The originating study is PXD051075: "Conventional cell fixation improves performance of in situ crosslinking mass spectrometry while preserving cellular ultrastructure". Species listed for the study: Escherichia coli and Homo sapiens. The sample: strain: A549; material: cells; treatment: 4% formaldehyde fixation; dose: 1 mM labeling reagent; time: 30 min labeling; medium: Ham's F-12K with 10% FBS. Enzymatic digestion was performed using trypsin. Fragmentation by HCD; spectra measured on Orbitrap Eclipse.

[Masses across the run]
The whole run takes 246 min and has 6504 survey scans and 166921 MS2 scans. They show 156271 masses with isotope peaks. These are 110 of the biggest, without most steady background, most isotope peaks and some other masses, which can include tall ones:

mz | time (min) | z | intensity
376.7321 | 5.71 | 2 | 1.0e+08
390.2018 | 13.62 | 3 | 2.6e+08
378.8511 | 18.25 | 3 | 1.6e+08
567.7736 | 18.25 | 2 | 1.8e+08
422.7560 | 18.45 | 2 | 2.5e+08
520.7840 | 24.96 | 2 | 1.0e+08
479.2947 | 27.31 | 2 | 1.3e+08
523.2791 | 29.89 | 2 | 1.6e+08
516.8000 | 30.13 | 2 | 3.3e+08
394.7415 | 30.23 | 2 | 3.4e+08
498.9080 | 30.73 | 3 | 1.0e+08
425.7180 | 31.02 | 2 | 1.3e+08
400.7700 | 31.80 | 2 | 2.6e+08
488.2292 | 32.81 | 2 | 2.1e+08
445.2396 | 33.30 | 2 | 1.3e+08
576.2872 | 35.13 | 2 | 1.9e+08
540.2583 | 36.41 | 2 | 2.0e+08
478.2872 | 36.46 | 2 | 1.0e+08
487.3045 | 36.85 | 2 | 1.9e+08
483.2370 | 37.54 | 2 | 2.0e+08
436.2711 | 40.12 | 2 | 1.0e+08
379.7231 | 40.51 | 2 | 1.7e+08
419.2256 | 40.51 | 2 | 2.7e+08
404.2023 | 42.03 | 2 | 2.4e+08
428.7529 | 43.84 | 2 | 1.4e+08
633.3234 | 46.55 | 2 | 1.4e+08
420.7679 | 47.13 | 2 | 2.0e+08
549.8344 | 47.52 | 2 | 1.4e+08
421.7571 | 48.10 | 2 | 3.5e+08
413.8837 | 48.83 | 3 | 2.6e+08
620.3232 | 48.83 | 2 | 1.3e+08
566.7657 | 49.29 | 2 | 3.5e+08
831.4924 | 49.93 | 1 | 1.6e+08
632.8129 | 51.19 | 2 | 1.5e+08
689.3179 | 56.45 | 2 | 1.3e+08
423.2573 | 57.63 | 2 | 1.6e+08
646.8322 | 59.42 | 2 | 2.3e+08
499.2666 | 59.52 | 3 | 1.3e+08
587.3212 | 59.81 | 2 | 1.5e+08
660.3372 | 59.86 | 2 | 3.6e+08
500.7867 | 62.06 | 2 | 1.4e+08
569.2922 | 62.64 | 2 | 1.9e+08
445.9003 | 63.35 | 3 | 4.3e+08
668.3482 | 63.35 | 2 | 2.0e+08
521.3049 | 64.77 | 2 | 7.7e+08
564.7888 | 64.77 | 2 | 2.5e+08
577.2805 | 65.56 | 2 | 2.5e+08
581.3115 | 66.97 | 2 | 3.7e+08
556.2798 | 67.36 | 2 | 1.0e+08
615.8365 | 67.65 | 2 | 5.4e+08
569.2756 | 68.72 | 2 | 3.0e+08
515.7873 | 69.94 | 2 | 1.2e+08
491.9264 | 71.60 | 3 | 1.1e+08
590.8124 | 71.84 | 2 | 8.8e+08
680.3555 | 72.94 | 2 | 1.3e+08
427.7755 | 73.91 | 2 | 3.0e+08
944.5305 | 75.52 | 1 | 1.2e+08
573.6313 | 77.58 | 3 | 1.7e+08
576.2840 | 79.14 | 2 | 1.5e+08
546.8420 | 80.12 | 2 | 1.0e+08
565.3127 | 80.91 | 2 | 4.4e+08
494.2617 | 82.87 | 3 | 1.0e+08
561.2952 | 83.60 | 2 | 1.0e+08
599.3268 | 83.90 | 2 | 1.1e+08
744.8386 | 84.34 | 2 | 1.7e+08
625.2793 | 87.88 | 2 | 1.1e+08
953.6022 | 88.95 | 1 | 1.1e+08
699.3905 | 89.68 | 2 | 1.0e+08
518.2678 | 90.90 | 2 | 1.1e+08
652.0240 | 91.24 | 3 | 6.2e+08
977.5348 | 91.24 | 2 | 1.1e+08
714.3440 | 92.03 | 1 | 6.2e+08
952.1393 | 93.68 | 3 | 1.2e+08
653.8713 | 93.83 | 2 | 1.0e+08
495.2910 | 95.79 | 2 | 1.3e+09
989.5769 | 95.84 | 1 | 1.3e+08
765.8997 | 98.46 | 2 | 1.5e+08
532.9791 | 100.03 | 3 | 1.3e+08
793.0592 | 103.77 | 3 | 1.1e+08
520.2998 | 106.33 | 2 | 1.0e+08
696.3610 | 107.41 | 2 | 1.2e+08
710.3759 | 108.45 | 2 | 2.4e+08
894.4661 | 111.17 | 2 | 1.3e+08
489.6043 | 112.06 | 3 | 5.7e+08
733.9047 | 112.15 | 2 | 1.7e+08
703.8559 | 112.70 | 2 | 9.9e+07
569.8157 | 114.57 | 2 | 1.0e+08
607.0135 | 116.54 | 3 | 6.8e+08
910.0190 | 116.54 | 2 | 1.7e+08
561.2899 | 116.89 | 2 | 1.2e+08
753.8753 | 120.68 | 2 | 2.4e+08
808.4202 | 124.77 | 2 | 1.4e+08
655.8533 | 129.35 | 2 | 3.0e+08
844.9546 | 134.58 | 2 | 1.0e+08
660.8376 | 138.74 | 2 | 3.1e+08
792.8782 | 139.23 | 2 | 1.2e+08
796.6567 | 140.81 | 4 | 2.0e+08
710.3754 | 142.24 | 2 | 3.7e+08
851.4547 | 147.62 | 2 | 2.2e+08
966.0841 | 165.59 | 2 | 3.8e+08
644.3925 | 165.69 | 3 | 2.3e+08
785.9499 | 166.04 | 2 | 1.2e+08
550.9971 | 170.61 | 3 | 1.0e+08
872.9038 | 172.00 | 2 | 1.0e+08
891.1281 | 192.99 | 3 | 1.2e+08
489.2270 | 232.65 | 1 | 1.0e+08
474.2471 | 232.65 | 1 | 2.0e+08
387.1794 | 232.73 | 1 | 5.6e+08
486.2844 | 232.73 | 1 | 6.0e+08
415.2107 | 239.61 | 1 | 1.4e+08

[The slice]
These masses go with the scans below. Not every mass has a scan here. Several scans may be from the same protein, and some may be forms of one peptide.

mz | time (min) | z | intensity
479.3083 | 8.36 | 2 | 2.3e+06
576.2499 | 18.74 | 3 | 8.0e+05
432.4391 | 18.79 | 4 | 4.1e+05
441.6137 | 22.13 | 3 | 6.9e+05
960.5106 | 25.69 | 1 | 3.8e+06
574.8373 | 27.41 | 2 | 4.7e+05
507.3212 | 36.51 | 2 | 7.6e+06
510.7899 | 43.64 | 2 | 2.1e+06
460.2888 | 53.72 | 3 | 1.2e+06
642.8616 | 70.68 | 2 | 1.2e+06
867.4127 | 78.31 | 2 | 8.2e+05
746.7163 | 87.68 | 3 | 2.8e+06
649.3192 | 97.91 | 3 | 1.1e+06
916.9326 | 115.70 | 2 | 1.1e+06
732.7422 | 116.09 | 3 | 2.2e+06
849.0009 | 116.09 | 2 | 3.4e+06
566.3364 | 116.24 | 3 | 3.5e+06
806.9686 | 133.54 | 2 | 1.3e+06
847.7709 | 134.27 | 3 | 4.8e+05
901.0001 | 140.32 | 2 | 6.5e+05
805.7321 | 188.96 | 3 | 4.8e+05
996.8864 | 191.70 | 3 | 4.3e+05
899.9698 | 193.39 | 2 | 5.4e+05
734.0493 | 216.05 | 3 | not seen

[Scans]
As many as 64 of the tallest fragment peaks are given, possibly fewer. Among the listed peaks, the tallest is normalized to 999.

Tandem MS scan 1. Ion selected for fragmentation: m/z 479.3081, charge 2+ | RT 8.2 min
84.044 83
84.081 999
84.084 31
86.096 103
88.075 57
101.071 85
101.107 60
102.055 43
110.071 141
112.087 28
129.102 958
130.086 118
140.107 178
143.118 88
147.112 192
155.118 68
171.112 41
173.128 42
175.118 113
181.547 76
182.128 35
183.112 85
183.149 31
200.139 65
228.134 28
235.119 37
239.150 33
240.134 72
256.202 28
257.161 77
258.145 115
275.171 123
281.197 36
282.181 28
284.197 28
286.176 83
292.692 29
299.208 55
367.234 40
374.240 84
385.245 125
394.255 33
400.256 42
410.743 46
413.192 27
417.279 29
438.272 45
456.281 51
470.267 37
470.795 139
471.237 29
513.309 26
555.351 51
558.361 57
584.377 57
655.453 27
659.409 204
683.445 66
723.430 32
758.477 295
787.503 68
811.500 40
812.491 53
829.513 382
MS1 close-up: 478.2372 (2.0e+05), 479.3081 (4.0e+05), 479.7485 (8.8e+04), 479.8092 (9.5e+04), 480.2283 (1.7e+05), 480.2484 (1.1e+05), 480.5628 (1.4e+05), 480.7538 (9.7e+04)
Best candidate: KAVTK[Propionyl]VQK
Probability correct: 90%
Protein: Histone H2B type 2-F (H2BC18, Q5QNW6)
Peaks accounted for:
147.112 → y1
275.171 → y2
374.240 → y3
558.361 → y4
659.409 → y5
758.477 → y6
829.513 → y7
200.139 → b2
299.208 → b3
400.256 → b4
584.377 → b5
292.692 → b5++
683.445 → b6
811.500 → b7
129.102 → y1-H2O
130.086 → y1-NH3
257.161 → y2-H2O
258.145 → y2-NH3
812.491 → y7-NH3
182.128 → b2-H2O
183.112 → b2-NH3
281.197 → b3-H2O
282.181 → b3-NH3
101.107 → a1
655.453 → a6
470.795 → parent-NH3++
367.234 → VTK[Propionyl]-H2O internal
385.245 → VTK[Propionyl] internal
456.281 → AVTK[Propionyl] internal
84.044 → imm(Q-NH3)
84.081 → imm(K-NH3)
101.071 → imm(Q)

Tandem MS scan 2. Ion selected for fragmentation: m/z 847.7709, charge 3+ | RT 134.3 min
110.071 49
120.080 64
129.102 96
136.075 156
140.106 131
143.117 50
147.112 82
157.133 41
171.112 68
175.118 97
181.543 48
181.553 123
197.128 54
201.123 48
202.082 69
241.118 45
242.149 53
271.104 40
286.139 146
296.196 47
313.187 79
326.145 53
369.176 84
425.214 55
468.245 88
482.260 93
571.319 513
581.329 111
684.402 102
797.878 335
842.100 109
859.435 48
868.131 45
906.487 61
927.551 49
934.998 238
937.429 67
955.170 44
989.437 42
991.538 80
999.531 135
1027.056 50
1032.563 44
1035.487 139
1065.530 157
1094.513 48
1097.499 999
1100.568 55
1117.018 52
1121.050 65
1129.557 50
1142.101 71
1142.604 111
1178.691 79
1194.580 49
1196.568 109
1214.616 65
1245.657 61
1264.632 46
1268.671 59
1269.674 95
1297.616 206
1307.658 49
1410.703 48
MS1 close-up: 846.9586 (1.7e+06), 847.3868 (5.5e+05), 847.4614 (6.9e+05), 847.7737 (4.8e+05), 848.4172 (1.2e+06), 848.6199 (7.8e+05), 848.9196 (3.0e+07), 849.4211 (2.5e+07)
Best candidate: LGIQTDDK[Carbamidomethyl]GHIIVDEFQNTNVK
Probability correct: 20%
Next best: LGIQTDDKGH[Carbamidomethyl]IIVDEFQNTNVK, probability 5%
Protein: Glutathione reductase, mitochondrial (GSR, P00390), if the peptide is right
Peaks accounted for, taking the likeliest candidate:
147.112 → y1
1094.513 → y9
1065.530 → y18++
1129.557 → y19++
1214.616 → y21++
171.112 → b2
129.102 → y1-H2O
1121.050 → y19-NH3++
143.117 → a2
842.100 → parent-NH3+++
110.071 → imm(H)
120.080 → imm(F)

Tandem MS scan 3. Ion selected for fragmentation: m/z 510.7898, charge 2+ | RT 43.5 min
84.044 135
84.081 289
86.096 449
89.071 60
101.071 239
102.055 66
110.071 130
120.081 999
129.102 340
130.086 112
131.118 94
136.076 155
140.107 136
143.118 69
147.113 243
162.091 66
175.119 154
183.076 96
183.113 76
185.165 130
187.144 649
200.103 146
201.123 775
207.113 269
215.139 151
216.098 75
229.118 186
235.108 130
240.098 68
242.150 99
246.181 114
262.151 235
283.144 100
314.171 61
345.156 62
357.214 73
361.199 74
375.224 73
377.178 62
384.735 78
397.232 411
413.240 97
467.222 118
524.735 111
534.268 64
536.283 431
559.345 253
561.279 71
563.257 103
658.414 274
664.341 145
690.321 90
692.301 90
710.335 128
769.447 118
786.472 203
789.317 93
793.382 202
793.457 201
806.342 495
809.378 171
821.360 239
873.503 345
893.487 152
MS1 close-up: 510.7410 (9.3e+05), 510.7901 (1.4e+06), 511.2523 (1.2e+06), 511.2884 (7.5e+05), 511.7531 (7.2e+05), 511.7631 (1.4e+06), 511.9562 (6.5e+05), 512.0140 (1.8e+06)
Best candidate: FSQVK[Propionyl]EVK
Probability correct: 90%
Protein: Glutathione reductase, mitochondrial (GSR, P00390)
Peaks accounted for:
147.113 → y1
246.181 → y2
375.224 → y3
559.345 → y4
658.414 → y5
786.472 → y6
873.503 → y7
235.108 → b2
129.102 → y1-H2O
130.086 → y1-NH3
357.214 → y3-H2O
769.447 → y6-NH3
384.735 → y6-H2O++
345.156 → b3-H2O
207.113 → a2
413.240 → VK[Propionyl]E internal
84.044 → imm(E-H2O)
84.081 → imm(K-NH3)
101.071 → imm(Q)
102.055 → imm(E)
120.081 → imm(F)

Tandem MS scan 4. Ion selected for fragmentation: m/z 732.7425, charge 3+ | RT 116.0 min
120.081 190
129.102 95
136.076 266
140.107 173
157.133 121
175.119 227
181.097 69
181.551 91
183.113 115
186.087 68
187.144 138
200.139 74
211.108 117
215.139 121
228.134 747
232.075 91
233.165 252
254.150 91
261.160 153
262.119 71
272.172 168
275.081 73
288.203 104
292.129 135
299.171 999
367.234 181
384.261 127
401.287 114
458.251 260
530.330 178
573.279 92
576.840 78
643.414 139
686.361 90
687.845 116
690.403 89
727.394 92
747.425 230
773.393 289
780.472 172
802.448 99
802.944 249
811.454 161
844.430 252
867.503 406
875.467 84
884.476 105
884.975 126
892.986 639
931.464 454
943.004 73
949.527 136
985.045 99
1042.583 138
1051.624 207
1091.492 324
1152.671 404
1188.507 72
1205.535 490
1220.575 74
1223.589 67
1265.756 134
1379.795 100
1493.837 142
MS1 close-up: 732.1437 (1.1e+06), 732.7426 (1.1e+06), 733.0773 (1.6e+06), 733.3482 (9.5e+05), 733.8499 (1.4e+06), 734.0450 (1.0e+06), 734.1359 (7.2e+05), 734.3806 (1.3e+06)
Best candidate: LNAIYQNNLTK[Propionyl]SHIEIIR
Probability correct: 90%
Protein: Glutathione reductase, mitochondrial (GSR, P00390)
Peaks accounted for:
175.119 → y1
288.203 → y2
401.287 → y3
530.330 → y4
643.414 → y5
780.472 → y6
867.503 → y7
1051.624 → y8
1152.671 → y9
576.840 → y9++
1265.756 → y10
1379.795 → y11
690.403 → y11++
1493.837 → y12
747.425 → y12++
811.454 → y13++
892.986 → y14++
949.527 → y15++
985.045 → y16++
228.134 → b2
299.171 → b3
931.464 → b8
384.261 → y3-NH3
802.448 → y13-H2O++
802.944 → y13-NH3++
884.476 → y14-NH3++
211.108 → b2-NH3
200.139 → a2
186.087 → NA internal
187.144 → LT-CO internal
215.139 → LT internal
292.129 → YQ internal
136.076 → imm(Y)
884.975 → y14-NH3++ 13C

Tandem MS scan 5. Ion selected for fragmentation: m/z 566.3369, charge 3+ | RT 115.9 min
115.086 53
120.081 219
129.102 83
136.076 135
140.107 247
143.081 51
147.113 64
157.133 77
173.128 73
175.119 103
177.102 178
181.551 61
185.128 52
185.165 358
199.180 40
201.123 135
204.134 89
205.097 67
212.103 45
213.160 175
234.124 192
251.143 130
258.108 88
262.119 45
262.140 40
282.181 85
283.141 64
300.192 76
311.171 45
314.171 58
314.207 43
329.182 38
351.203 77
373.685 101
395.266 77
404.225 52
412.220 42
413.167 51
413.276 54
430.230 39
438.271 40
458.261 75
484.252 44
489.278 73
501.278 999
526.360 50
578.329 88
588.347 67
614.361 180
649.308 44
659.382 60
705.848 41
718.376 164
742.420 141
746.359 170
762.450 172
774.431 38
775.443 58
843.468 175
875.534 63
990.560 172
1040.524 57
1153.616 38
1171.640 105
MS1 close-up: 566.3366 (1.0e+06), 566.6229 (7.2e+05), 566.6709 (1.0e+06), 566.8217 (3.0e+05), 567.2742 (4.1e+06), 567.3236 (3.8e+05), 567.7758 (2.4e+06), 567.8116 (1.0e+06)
Best candidate: LVSLIGSK[Propionyl]TQIPTQR
Probability correct: 90%
Protein: Proteasome subunit alpha type-1 (PSMA1, P25786)
Peaks accounted for:
175.119 → y1
404.225 → y3
501.278 → y4
251.143 → y4++
614.361 → y5
742.420 → y6
843.468 → y7
1171.640 → y10
213.160 → b2
300.192 → b3
413.276 → b4
526.360 → b5
484.252 → y4-NH3
282.181 → b3-H2O
395.266 → b4-H2O
185.165 → a2
173.128 → SL-CO internal
201.123 → SL internal
311.171 → GSK[Propionyl]-H2O internal
314.207 → SLI internal
329.182 → GSK[Propionyl] internal
430.230 → GSK[Propionyl]T internal

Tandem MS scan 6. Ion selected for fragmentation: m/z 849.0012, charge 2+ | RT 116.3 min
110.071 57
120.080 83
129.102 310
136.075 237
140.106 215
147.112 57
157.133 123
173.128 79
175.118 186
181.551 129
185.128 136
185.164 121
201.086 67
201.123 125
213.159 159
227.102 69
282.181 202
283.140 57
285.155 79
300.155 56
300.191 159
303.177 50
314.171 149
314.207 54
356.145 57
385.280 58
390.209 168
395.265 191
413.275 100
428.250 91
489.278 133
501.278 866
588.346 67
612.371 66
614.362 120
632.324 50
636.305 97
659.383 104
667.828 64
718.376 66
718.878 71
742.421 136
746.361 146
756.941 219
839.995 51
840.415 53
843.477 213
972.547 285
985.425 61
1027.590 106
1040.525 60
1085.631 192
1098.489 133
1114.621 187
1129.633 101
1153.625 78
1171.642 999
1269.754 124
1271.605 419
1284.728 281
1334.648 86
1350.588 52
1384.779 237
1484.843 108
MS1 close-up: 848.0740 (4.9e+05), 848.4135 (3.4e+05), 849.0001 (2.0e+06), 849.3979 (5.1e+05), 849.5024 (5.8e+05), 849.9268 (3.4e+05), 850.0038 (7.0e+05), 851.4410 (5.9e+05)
The same neutral mass as scan 5, in a different charge state and at about the same time. Shared peaks include scan 5's b2, b3, b4, y1, y4, y5, y6 and y10.
Best candidate: LVSLIGSK[Propionyl]TQIPTQR
Probability correct: 90%
Protein: Proteasome subunit alpha type-1 (PSMA1, P25786)
Peaks accounted for:
175.118 → y1
303.177 → y2
501.278 → y4
614.362 → y5
742.421 → y6
1027.590 → y8
1114.621 → y9
1171.642 → y10
1284.728 → y11
1484.843 → y13
213.159 → b2
300.191 → b3
413.275 → b4
1153.625 → y10-H2O
282.181 → b3-H2O
395.265 → b4-H2O
185.164 → a2
385.280 → a4
839.995 → parent-H2O++
173.128 → SL-CO internal
201.123 → SL internal
314.207 → SLI internal

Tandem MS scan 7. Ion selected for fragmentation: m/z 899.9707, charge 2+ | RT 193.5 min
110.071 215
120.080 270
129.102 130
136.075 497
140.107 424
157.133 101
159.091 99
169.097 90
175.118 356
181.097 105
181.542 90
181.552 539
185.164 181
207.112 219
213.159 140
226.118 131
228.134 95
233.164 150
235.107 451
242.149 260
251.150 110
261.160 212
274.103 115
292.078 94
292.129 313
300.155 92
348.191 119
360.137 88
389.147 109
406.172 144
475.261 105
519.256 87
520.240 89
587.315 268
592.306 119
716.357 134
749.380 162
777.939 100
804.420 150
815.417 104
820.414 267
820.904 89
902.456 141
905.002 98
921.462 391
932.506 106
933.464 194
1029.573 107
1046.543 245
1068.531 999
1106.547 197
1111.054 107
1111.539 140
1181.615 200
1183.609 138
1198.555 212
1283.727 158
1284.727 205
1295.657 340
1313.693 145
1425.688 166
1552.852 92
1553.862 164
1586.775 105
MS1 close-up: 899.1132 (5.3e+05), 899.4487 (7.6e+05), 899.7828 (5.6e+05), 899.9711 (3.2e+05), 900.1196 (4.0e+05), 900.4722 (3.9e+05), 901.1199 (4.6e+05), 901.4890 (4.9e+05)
Best candidate: LVYQNIFTAMQAMIR
Probability correct: 99%
Protein: Guanine nucleotide-binding protein subunit alpha-11 (GNA11, P29992) (or a close relative)
Peaks accounted for:
175.118 → y1
749.380 → y6
820.414 → y7
921.462 → y8
1068.531 → y9
1295.657 → y11
1586.775 → y13
213.159 → b2
185.164 → a2
406.172 → YQN internal
519.256 → YQNI internal
120.080 → imm(F)
136.075 → imm(Y)

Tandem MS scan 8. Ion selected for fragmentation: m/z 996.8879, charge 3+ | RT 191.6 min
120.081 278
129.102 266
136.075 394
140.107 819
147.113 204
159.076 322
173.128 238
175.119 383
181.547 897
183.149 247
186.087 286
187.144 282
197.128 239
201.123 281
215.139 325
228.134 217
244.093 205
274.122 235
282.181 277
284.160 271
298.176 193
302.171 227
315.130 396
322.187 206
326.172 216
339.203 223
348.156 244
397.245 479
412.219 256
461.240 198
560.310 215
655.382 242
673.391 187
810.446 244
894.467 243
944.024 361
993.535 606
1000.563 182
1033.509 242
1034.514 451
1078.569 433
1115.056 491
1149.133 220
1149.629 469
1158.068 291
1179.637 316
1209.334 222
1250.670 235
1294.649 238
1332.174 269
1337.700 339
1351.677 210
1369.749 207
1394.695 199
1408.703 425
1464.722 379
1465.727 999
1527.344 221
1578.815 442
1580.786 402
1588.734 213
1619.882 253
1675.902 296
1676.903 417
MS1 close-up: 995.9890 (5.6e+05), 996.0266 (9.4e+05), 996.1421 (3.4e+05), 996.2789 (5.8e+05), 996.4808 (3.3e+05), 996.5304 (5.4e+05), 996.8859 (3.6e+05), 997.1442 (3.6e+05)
Best candidate: VLTYTIPISNPLGPK[Propionyl]SASVVETQTLFR as its M+1 isotope
Probability correct: 40%
Protein: Protein Aster-A (GRAMD1A, Q96CP6), if the peptide is right
Peaks accounted for:
175.119 → y1
322.187 → y2
894.467 → y7
993.535 → y8
1179.637 → y10
1250.670 → y11
1337.700 → y12
1675.902 → y15
1149.133 → y21++
560.310 → b5-H2O
673.391 → b6-H2O
298.176 → PIS internal
339.203 → GPK[Propionyl] internal
412.219 → PISN internal
120.081 → imm(F)
136.075 → imm(Y)
1149.629 → y21++ 13C
1676.903 → y15 13C

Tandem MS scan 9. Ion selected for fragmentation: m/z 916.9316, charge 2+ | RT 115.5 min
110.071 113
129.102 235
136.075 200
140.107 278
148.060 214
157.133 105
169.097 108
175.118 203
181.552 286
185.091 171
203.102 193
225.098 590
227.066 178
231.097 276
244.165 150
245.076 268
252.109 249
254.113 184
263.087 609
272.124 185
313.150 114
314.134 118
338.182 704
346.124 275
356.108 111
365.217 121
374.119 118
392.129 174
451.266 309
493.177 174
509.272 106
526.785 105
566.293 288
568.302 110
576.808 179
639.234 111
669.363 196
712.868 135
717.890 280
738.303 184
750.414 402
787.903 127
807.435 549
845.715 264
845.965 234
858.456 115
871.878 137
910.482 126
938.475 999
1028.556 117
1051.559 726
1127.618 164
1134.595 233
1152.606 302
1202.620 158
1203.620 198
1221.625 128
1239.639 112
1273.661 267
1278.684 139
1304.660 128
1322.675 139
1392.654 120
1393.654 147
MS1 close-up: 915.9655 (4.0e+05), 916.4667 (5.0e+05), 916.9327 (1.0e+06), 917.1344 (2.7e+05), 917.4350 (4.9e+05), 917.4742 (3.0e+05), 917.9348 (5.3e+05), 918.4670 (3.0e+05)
Best candidate: SHLIDK[Propionyl]GMLTSTTEDE
Probability correct: 90%
Protein: Phosphatidate cytidylyltransferase 2 (CDS2, O95674)
Peaks accounted for:
148.060 → y1
263.087 → y2
392.129 → y3
493.177 → y4
225.098 → b2
338.182 → b3
451.266 → b4
566.293 → b5
750.414 → b6
807.435 → b7
938.475 → b8
1051.559 → b9
1152.606 → b10
576.808 → b10++
1239.639 → b11
245.076 → y2-H2O
374.119 → y3-H2O
1134.595 → b10-H2O
1221.625 → b11-H2O
1322.675 → b12-H2O
910.482 → a8
185.091 → TT-H2O internal
203.102 → TT internal
231.097 → TE internal
346.124 → TED internal
110.071 → imm(H)

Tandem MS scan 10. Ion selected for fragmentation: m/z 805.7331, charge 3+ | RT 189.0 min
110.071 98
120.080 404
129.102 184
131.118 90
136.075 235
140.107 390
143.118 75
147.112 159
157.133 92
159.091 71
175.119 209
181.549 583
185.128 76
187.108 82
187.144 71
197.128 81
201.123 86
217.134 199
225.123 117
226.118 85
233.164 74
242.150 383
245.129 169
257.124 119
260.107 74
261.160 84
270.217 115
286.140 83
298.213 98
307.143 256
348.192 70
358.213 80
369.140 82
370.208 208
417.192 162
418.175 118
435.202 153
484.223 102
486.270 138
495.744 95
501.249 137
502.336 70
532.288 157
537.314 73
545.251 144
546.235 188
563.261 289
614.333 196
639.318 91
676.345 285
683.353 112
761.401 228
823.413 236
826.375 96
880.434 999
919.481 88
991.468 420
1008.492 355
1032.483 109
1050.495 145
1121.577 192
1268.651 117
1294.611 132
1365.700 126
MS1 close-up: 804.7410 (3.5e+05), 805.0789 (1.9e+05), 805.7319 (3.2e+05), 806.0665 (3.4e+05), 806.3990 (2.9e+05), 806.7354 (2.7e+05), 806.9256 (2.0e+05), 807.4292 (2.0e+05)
Best candidate: LQQMLFSDSPFLQGFLQQC[Carbamidomethyl]K
Probability correct: 99%
Protein: Protein Aster-A (GRAMD1A, Q96CP6)
Peaks accounted for:
147.112 → y1
307.143 → y2
435.202 → y3
563.261 → y4
676.345 → y5
823.413 → y6
880.434 → y7
1008.492 → y8
1121.577 → y9
1268.651 → y10
1365.700 → y11
683.353 → y11++
242.150 → b2
370.208 → b3
501.249 → b4
614.333 → b5
761.401 → b6
1050.495 → b9
1294.611 → b11
129.102 → y1-H2O
417.192 → y3-H2O
418.175 → y3-NH3
545.251 → y4-H2O
546.235 → y4-NH3
991.468 → y8-NH3
225.123 → b2-NH3
484.223 → b4-NH3
1032.483 → b9-H2O
217.134 → PF-CO internal
233.164 → LF-CO internal
245.129 → PF internal
257.124 → QQ internal
260.107 → QM internal
261.160 → LF internal
348.192 → LFS internal
358.213 → PFL internal
486.270 → PFLQ internal
120.080 → imm(F)

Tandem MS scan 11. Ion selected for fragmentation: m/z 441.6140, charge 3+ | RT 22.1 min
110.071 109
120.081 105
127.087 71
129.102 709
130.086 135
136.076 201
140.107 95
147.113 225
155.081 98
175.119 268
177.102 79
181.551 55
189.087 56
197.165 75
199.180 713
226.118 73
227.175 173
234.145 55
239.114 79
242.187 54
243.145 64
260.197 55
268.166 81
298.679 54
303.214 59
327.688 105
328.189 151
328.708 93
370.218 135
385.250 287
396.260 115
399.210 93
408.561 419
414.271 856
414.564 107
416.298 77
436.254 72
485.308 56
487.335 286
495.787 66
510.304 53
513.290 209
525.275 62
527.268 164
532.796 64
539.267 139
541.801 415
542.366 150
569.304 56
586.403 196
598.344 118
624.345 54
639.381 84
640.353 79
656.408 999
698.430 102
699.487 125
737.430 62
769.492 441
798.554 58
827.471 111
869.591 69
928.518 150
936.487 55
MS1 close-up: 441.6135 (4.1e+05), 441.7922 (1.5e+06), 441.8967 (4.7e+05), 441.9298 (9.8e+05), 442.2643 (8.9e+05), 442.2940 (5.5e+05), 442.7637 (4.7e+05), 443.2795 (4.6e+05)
Best candidate: SKTHAVLVALKR
Probability correct: 90%
Protein: Proteasome subunit alpha type-1 (PSMA1, P25786)
Peaks accounted for:
175.119 → y1
303.214 → y2
416.298 → y3
487.335 → y4
586.403 → y5
699.487 → y6
798.554 → y7
869.591 → y8
525.275 → b5
624.345 → b6
737.430 → b7
110.071 → imm(H)
Another precursor seems to contribute: KLGPTEGRPQLK (3+), giving y1 147.113, b2 242.187, y2 260.197, b4 396.260, y4 485.308, y6 698.430, y7 827.471, y8 928.518

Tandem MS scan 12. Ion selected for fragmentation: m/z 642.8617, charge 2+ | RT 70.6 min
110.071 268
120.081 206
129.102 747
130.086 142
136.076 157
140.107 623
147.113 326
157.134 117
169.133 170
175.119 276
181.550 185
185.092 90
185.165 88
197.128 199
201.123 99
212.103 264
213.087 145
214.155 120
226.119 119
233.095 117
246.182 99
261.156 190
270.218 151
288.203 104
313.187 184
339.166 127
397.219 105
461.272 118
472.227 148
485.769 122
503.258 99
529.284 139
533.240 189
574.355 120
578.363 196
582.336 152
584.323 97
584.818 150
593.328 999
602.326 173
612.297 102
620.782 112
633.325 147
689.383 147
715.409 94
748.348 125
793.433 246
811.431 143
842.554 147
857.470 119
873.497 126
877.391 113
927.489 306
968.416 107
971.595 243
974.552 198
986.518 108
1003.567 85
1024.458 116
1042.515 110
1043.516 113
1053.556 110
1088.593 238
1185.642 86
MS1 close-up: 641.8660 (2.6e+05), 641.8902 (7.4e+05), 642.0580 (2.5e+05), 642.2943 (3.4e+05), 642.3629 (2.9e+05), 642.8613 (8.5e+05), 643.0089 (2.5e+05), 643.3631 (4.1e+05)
Best candidate: VPNTK[Propionyl]DLSLNK
Probability correct: 90%
Protein: Glutathione reductase, mitochondrial (GSR, P00390)
Peaks accounted for:
147.113 → y1
261.156 → y2
461.272 → y4
574.355 → y5
689.383 → y6
873.497 → y7
974.552 → y8
1088.593 → y9
1185.642 → y10
593.328 → y10++
197.128 → b2
129.102 → y1-H2O
130.086 → y1-NH3
584.323 → y10-H2O++
584.818 → y10-NH3++
169.133 → a2
612.297 → PNTK[Propionyl]D internal

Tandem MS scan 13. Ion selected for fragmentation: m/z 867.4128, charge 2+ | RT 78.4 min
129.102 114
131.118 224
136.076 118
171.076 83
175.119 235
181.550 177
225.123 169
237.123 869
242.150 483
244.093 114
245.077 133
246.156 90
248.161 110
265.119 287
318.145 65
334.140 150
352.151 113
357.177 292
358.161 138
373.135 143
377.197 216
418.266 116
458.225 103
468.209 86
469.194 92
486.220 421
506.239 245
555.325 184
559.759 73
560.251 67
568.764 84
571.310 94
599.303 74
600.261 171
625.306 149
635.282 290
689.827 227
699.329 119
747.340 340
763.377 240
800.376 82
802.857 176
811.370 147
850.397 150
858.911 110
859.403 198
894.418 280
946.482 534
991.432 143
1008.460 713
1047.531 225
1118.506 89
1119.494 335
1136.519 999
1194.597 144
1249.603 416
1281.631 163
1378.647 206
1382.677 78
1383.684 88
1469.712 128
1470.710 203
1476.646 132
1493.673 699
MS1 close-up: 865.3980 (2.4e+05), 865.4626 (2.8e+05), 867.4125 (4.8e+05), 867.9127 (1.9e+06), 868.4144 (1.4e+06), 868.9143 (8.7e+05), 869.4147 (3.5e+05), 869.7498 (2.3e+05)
Best candidate: TYSTSFTPMYHAVTK
Probability correct: 99%
Protein: Glutathione reductase, mitochondrial (GSR, P00390)
Peaks accounted for:
248.161 → y2
418.266 → y4
555.325 → y5
946.482 → y8
1047.531 → y9
1194.597 → y10
1281.631 → y11
1382.677 → y12
1469.712 → y13
265.119 → b2
352.151 → b3
129.102 → y1-H2O
334.140 → b3-H2O
237.123 → a2
600.261 → PMYHA internal
699.329 → PMYHAV internal
136.076 → imm(Y)
1383.684 → y12 13C
1470.710 → y13 13C
Another precursor seems to contribute: LQDEIQNMKEEMAR (2+), giving y1 175.119, b2 242.150, y2 246.156, b3 357.177, y3 377.197, b4 486.220, y4 506.239, b5 599.303, y5 635.282, y6 763.377, y7 894.418, y8 1008.460, y9 1136.519, y10 1249.603, y11 1378.647, y12 1493.673

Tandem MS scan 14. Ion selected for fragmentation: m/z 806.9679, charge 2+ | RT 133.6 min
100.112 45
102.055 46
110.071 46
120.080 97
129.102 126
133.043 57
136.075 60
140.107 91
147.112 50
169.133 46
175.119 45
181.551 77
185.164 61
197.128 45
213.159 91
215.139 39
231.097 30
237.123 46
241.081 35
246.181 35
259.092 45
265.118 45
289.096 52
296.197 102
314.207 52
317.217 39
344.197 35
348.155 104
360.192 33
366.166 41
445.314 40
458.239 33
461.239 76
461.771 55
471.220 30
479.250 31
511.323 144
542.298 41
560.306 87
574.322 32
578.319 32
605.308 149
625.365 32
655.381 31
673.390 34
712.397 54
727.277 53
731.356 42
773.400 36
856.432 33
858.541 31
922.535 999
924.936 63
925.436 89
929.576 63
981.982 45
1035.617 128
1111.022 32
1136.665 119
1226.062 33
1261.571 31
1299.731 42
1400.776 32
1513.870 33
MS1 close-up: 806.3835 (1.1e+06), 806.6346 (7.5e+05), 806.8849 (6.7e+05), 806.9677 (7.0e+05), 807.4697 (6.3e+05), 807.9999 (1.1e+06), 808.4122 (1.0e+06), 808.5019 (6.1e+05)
Best candidate: VLTYTIPISNPLGPK
Probability correct: 99%
Protein: Protein Aster-A (GRAMD1A, Q96CP6)
Peaks accounted for:
147.112 → y1
511.323 → y5
625.365 → y6
712.397 → y7
922.535 → y9
461.771 → y9++
1035.617 → y10
1136.665 → y11
1299.731 → y12
1400.776 → y13
1513.870 → y14
213.159 → b2
314.207 → b3
578.319 → b5
129.102 → y1-H2O
296.197 → b3-H2O
560.306 → b5-H2O
673.390 → b6-H2O
185.164 → a2
197.128 → LT-H2O internal
215.139 → LT internal
237.123 → TY-CO internal
265.118 → TY internal
348.155 → TYT-H2O internal
366.166 → TYT internal
479.250 → LTYT internal
136.075 → imm(Y)
Another precursor seems to contribute: FPVFNPATEEELC[Carbamidomethyl]QVEEGDKEDVDKAVK (4+), giving y2 246.181, y3 317.217, b3 344.197, y4 445.314, b5 605.308, b7 773.400, b11 1261.571

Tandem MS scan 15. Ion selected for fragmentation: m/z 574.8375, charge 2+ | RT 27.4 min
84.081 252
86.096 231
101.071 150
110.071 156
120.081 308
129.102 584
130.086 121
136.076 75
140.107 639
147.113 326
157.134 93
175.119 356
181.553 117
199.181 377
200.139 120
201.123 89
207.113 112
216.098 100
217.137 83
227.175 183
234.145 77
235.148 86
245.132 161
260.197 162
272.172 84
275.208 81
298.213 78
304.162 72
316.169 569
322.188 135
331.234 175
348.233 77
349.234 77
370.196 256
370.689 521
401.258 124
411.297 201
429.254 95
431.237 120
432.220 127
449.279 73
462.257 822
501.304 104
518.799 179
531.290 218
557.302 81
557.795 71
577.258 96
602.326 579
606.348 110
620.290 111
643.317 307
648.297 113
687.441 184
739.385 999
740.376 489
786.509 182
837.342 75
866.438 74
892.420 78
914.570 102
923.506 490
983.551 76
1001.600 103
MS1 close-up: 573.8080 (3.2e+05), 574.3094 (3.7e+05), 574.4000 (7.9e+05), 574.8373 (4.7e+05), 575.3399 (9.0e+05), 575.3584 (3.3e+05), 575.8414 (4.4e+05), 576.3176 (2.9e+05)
Best candidate: FSQVKEVK[Propionyl]K
Probability correct: 25%
Next best: FSQVK[Propionyl]EVKK, probability 10%
Protein: Glutathione reductase, mitochondrial (GSR, P00390), if the peptide is right
Peaks accounted for, taking the likeliest candidate:
147.113 → y1
331.234 → y2
687.441 → y5
786.509 → y6
914.570 → y7
1001.600 → y8
501.304 → y8++
129.102 → y1-H2O
130.086 → y1-NH3
449.279 → y7-NH3++
207.113 → a2
84.081 → imm(K-NH3)
101.071 → imm(Q)
120.081 → imm(F)

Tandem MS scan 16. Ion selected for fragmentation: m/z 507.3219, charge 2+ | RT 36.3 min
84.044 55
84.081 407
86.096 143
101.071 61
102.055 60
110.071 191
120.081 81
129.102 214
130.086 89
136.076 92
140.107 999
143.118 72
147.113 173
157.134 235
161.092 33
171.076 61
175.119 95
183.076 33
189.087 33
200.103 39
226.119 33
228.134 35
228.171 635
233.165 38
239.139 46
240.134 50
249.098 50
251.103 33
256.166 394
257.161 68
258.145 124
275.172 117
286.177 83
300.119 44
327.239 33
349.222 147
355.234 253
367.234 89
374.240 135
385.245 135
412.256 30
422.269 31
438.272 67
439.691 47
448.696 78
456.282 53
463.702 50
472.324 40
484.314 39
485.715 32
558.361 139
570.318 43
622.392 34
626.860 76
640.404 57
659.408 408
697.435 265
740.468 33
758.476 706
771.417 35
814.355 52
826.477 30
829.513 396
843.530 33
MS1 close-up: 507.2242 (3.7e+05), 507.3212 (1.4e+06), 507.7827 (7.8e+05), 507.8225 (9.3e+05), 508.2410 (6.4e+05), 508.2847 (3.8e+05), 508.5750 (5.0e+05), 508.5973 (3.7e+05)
Compared with scan 1, the neutral mass is about 56.03 Da heavier. Shared peaks include that scan's y1, y2, y3, y4, y5, y6 and y7. Moved by the same mass: scan 1's b2 to 256.166, b3 to 355.234, b4 to 456.282, b5 to 640.404.
Best candidate: K[Propionyl]AVTK[Propionyl]VQK
Probability correct: 90%
Protein: Histone H2B type 2-F (H2BC18, Q5QNW6)
Peaks accounted for:
147.113 → y1
275.172 → y2
374.240 → y3
558.361 → y4
659.408 → y5
758.476 → y6
829.513 → y7
256.166 → b2
355.234 → b3
456.282 → b4
640.404 → b5
129.102 → y1-H2O
130.086 → y1-NH3
257.161 → y2-H2O
258.145 → y2-NH3
740.468 → y6-H2O
239.139 → b2-NH3
438.272 → b4-H2O
622.392 → b5-H2O
157.134 → a1
228.171 → a2
327.239 → a3
228.134 → VQ internal
286.177 → TK[Propionyl] internal
367.234 → VTK[Propionyl]-H2O internal
385.245 → VTK[Propionyl] internal
412.256 → K[Propionyl]VQ internal
484.314 → VTK[Propionyl]V internal
84.044 → imm(Q-NH3)
84.081 → imm(K-NH3)
101.071 → imm(Q)

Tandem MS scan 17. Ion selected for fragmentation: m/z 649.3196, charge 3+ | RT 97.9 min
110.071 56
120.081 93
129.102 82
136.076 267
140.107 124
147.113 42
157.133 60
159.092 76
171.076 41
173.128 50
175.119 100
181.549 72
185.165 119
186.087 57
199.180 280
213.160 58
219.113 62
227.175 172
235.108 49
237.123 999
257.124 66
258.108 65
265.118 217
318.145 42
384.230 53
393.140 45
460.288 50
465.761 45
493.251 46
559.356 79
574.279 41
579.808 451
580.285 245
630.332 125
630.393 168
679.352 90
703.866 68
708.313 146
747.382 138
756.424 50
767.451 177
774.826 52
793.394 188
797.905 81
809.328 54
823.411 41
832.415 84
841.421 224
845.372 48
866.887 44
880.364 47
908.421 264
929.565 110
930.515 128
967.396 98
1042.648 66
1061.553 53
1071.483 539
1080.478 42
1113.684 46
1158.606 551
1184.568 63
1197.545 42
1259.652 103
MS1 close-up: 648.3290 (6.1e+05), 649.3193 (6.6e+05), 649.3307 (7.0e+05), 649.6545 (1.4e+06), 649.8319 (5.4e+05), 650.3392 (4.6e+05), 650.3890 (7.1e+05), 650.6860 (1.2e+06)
Compared with scan 13, the neutral mass is about 212.13 Da heavier. Recurring here: scan 13's b2. Shifted by that mass: that scan's y2 to 460.288 (y3 here), y4 to 630.393 (y5 here), y5 to 767.451 (y6 here), y8 to 1158.606 (y9 here), y9 to 1259.652 (y10 here).
Best candidate: TYSTSFTPMYHAVTK[Propionyl]R
Probability correct: 85%
Protein: Glutathione reductase, mitochondrial (GSR, P00390)
Peaks accounted for:
175.119 → y1
460.288 → y3
559.356 → y4
630.393 → y5
767.451 → y6
384.230 → y6++
930.515 → y7
465.761 → y7++
1061.553 → y8
1158.606 → y9
579.808 → y9++
1259.652 → y10
630.332 → y10++
703.866 → y11++
747.382 → y12++
797.905 → y13++
841.421 → y14++
265.118 → b2
832.415 → y14-H2O++
237.123 → a2
235.108 → SF internal
110.071 → imm(H)
120.081 → imm(F)
136.076 → imm(Y)

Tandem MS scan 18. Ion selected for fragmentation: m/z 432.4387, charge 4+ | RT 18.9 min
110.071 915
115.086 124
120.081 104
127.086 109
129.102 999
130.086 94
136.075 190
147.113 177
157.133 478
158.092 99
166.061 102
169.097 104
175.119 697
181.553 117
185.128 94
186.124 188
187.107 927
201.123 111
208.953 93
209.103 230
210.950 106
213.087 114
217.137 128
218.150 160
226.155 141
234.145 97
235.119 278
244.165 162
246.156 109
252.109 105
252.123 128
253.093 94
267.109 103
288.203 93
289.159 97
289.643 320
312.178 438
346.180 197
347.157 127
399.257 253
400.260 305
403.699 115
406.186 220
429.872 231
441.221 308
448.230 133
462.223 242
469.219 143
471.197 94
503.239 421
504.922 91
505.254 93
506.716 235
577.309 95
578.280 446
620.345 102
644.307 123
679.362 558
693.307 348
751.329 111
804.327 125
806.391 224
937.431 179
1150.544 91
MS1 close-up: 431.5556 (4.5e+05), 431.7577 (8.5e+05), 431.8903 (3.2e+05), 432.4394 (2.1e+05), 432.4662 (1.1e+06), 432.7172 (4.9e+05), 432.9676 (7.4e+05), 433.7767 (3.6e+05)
Best candidate: AHGDGPQHPDPDPC[Carbamidomethyl]AR
Probability correct: 90%
Protein: Protein Aster-A (GRAMD1A, Q96CP6)
Peaks accounted for:
175.119 → y1
246.156 → y2
406.186 → y3
503.239 → y4
252.123 → y4++
209.103 → b2
506.716 → b10++
158.092 → y1-NH3
110.071 → imm(H)
Another precursor seems to contribute: DVKPHNVMIDHEHR (4+), giving y2 312.178, y3 441.221, b5 577.309, y4 578.280, y5 693.307, y6 806.391, y7 937.431, y9 1150.544

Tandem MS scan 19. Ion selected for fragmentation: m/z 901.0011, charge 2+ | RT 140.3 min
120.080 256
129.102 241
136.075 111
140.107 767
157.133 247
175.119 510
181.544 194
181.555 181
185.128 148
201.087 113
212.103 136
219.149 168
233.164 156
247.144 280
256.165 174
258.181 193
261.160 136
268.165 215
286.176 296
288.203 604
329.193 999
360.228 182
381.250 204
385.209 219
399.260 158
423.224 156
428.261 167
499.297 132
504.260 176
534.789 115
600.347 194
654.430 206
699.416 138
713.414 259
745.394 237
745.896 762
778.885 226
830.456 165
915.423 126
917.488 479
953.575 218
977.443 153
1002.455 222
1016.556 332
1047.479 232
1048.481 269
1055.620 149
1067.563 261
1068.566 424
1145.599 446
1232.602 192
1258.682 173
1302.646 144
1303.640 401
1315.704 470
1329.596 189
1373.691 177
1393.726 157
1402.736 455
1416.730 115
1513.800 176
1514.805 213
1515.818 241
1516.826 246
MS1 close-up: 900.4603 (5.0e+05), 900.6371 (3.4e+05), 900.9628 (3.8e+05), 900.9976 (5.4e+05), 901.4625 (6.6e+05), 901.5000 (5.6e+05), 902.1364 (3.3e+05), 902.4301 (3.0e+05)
Best candidate: K[Propionyl]TLSGLEVSMVTAVPGR
Probability correct: 80%
Next best: [Propionyl]-KTLSGLEVSMVTAVPGR, probability 10%
Protein: Glutathione reductase, mitochondrial (GSR, P00390)
Peaks accounted for, taking the likeliest candidate:
175.119 → y1
329.193 → y3
428.261 → y4
499.297 → y5
600.347 → y6
699.416 → y7
830.456 → y8
917.488 → y9
1016.556 → y10
1145.599 → y11
1258.682 → y12
1315.704 → y13
1402.736 → y14
1515.818 → y15
286.176 → b2
399.260 → b3
268.165 → b2-H2O
381.250 → b3-H2O
157.133 → a1
258.181 → a2
1516.826 → y15 13C

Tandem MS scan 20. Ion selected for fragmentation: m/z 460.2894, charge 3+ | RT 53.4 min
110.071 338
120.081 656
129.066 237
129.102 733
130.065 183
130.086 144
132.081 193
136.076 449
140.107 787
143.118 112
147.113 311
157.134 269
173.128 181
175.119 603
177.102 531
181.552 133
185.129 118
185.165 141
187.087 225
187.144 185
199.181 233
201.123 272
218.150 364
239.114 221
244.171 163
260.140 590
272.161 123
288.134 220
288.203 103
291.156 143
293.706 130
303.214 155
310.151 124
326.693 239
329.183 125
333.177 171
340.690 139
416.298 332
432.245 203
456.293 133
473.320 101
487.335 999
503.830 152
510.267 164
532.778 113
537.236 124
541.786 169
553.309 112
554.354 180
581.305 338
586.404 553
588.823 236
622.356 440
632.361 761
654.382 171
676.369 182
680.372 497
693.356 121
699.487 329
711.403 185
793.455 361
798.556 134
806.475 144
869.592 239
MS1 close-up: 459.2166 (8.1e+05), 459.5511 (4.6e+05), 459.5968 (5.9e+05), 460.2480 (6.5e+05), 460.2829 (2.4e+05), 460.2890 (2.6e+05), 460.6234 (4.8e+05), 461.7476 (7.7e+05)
Relative to scan 11, this peptide measures about 56.03 Da heavier. The peaks in common include that scan's y1, y2, y3, y4, y5, y6, y7 and y8. Shifted by that mass: scan 11's b5 to 581.305, b6 to 680.372, b7 to 793.455.
Best candidate: SK[Propionyl]THAVLVALKR
Probability correct: 90%
Protein: Proteasome subunit alpha type-1 (PSMA1, P25786)
Peaks accounted for:
175.119 → y1
303.214 → y2
416.298 → y3
487.335 → y4
244.171 → y4++
586.404 → y5
293.706 → y5++
699.487 → y6
798.556 → y7
869.592 → y8
503.830 → y9++
554.354 → y10++
272.161 → b2
510.267 → b4
581.305 → b5
291.156 → b5++
680.372 → b6
340.690 → b6++
793.455 → b7
553.309 → a5
310.151 → THA internal
110.071 → imm(H)

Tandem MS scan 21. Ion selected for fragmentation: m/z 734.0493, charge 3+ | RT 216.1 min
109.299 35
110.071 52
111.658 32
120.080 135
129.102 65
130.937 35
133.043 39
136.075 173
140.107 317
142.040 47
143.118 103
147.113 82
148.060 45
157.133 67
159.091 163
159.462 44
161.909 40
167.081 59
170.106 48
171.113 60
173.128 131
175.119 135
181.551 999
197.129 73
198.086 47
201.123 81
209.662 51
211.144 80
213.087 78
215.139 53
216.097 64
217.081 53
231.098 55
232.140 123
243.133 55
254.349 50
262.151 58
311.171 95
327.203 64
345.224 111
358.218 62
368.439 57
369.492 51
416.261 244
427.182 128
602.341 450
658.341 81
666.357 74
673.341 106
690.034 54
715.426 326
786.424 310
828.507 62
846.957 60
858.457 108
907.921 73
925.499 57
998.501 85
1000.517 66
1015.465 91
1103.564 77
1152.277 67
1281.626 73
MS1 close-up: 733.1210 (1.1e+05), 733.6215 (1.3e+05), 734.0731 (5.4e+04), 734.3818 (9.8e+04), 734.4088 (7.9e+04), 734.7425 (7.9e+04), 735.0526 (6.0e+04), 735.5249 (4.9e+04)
Best candidate: LPVMTMIPDVDC[Carbamidomethyl]LLWAIGR
Probability correct: 99%
Protein: Glutathione reductase, mitochondrial (GSR, P00390)
Peaks accounted for:
175.119 → y1
232.140 → y2
345.224 → y3
416.261 → y4
602.341 → y5
715.426 → y6
358.218 → y6++
828.507 → y7
1103.564 → y9
211.144 → b2
673.341 → b6
786.424 → b7
998.501 → b9
427.182 → PDVD internal
133.043 → imm(C(cam))
159.091 → imm(W)

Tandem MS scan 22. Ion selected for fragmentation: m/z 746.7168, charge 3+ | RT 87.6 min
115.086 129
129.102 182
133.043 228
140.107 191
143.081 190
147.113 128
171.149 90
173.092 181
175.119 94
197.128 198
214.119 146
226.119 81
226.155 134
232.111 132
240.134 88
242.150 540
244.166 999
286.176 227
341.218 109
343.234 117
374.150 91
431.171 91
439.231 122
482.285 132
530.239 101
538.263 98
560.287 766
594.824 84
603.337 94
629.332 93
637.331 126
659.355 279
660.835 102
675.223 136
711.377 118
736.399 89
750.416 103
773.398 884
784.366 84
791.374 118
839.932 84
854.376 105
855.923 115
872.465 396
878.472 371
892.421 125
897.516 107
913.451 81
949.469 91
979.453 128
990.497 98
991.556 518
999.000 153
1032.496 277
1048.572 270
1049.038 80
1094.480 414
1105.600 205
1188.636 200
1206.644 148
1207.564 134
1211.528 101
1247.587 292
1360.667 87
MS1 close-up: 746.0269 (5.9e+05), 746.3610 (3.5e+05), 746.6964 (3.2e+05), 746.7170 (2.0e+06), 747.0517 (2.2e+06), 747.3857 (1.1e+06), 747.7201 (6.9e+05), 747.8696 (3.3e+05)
Best candidate: AAVVESHK[Propionyl]LGGTC[Carbamidomethyl]VNVGC[Carbamidomethyl]VPK
Probability correct: 90%
Protein: Glutathione reductase, mitochondrial (GSR, P00390)
Peaks accounted for:
147.113 → y1
244.166 → y2
343.234 → y3
560.287 → y5
659.355 → y6
773.398 → y7
872.465 → y8
1032.496 → y9
1247.587 → y12
1360.667 → y13
949.469 → y17++
999.000 → y18++
143.081 → b2
242.150 → b3
341.218 → b4
878.472 → b8
991.556 → b9
1048.572 → b10
1105.600 → b11
1206.644 → b12
839.932 → b16++
129.102 → y1-H2O
226.155 → y2-H2O
1188.636 → b12-H2O
594.824 → b12-H2O++
115.086 → a2
197.128 → VP internal
214.119 → VN internal
374.150 → C[Carbamidomethyl]VN internal
431.171 → NVGC[Carbamidomethyl] internal
538.263 → ESHK[Propionyl] internal
133.043 → imm(C(cam))

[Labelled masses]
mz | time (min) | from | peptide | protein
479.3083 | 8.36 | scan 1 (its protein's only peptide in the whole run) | KAVTK[Propionyl]VQK | H2BC18 (rests on one peptide)
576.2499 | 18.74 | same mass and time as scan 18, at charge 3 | AHGDGPQHPDPDPC[Carbamidomethyl]AR | GRAMD1A
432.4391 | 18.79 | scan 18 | AHGDGPQHPDPDPC[Carbamidomethyl]AR | GRAMD1A
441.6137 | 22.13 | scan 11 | SKTHAVLVALKR | PSMA1
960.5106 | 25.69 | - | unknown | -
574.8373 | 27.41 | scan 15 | FSQVKEVK[Propionyl]K (only a guess) | GSR, if the peptide is right
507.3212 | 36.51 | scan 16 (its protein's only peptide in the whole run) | K[Propionyl]AVTK[Propionyl]VQK | H2BC18 (rests on one peptide)
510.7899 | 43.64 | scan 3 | FSQVK[Propionyl]EVK | GSR
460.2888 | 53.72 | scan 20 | SK[Propionyl]THAVLVALKR | PSMA1
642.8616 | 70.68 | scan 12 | VPNTK[Propionyl]DLSLNK | GSR
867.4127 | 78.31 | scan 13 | TYSTSFTPMYHAVTK | GSR
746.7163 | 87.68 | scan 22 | AAVVESHK[Propionyl]LGGTC[Carbamidomethyl]VNVGC[Carbamidomethyl]VPK | GSR
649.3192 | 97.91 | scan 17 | TYSTSFTPMYHAVTK[Propionyl]R | GSR
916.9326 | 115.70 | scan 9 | SHLIDK[Propionyl]GMLTSTTEDE | CDS2
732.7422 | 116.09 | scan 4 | LNAIYQNNLTK[Propionyl]SHIEIIR | GSR
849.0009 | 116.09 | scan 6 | LVSLIGSK[Propionyl]TQIPTQR | PSMA1
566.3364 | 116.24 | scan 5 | LVSLIGSK[Propionyl]TQIPTQR | PSMA1
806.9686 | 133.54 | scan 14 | VLTYTIPISNPLGPK | GRAMD1A
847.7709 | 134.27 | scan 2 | LGIQTDDK[Carbamidomethyl]GHIIVDEFQNTNVK (only a guess) | GSR, if the peptide is right
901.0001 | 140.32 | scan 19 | K[Propionyl]TLSGLEVSMVTAVPGR (site uncertain) | GSR
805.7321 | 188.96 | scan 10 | LQQMLFSDSPFLQGFLQQC[Carbamidomethyl]K | GRAMD1A
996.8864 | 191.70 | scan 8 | VLTYTIPISNPLGPK[Propionyl]SASVVETQTLFR as its M+1 isotope (only a guess) | GRAMD1A, if the peptide is right
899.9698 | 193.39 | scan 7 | LVYQNIFTAMQAMIR | GNA11 (or a close relative)
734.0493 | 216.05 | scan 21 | LPVMTMIPDVDC[Carbamidomethyl]LLWAIGR | GSR

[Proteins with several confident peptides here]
- Scans 3, 4, 12, 13, 17, 19, 21 and 22: 8 peptides of Glutathione reductase, mitochondrial (GSR, P00390). These scans cover residues 90-110, 154-171, 292-346 and 442-457 of its 522 residues. Scans 2 and 15 may belong here too.
- Scans 5, 6, 11 and 20: 2 peptides of Proteasome subunit alpha type-1 (PSMA1, P25786). These scans cover residues 40-51 and 108-122 of its 263 residues.
- Scans 10, 14 and 18: 3 peptides of Protein Aster-A (GRAMD1A, Q96CP6). These scans cover residues 383-402, 422-436 and 563-578 of its 724 residues. Scan 8 may belong here too.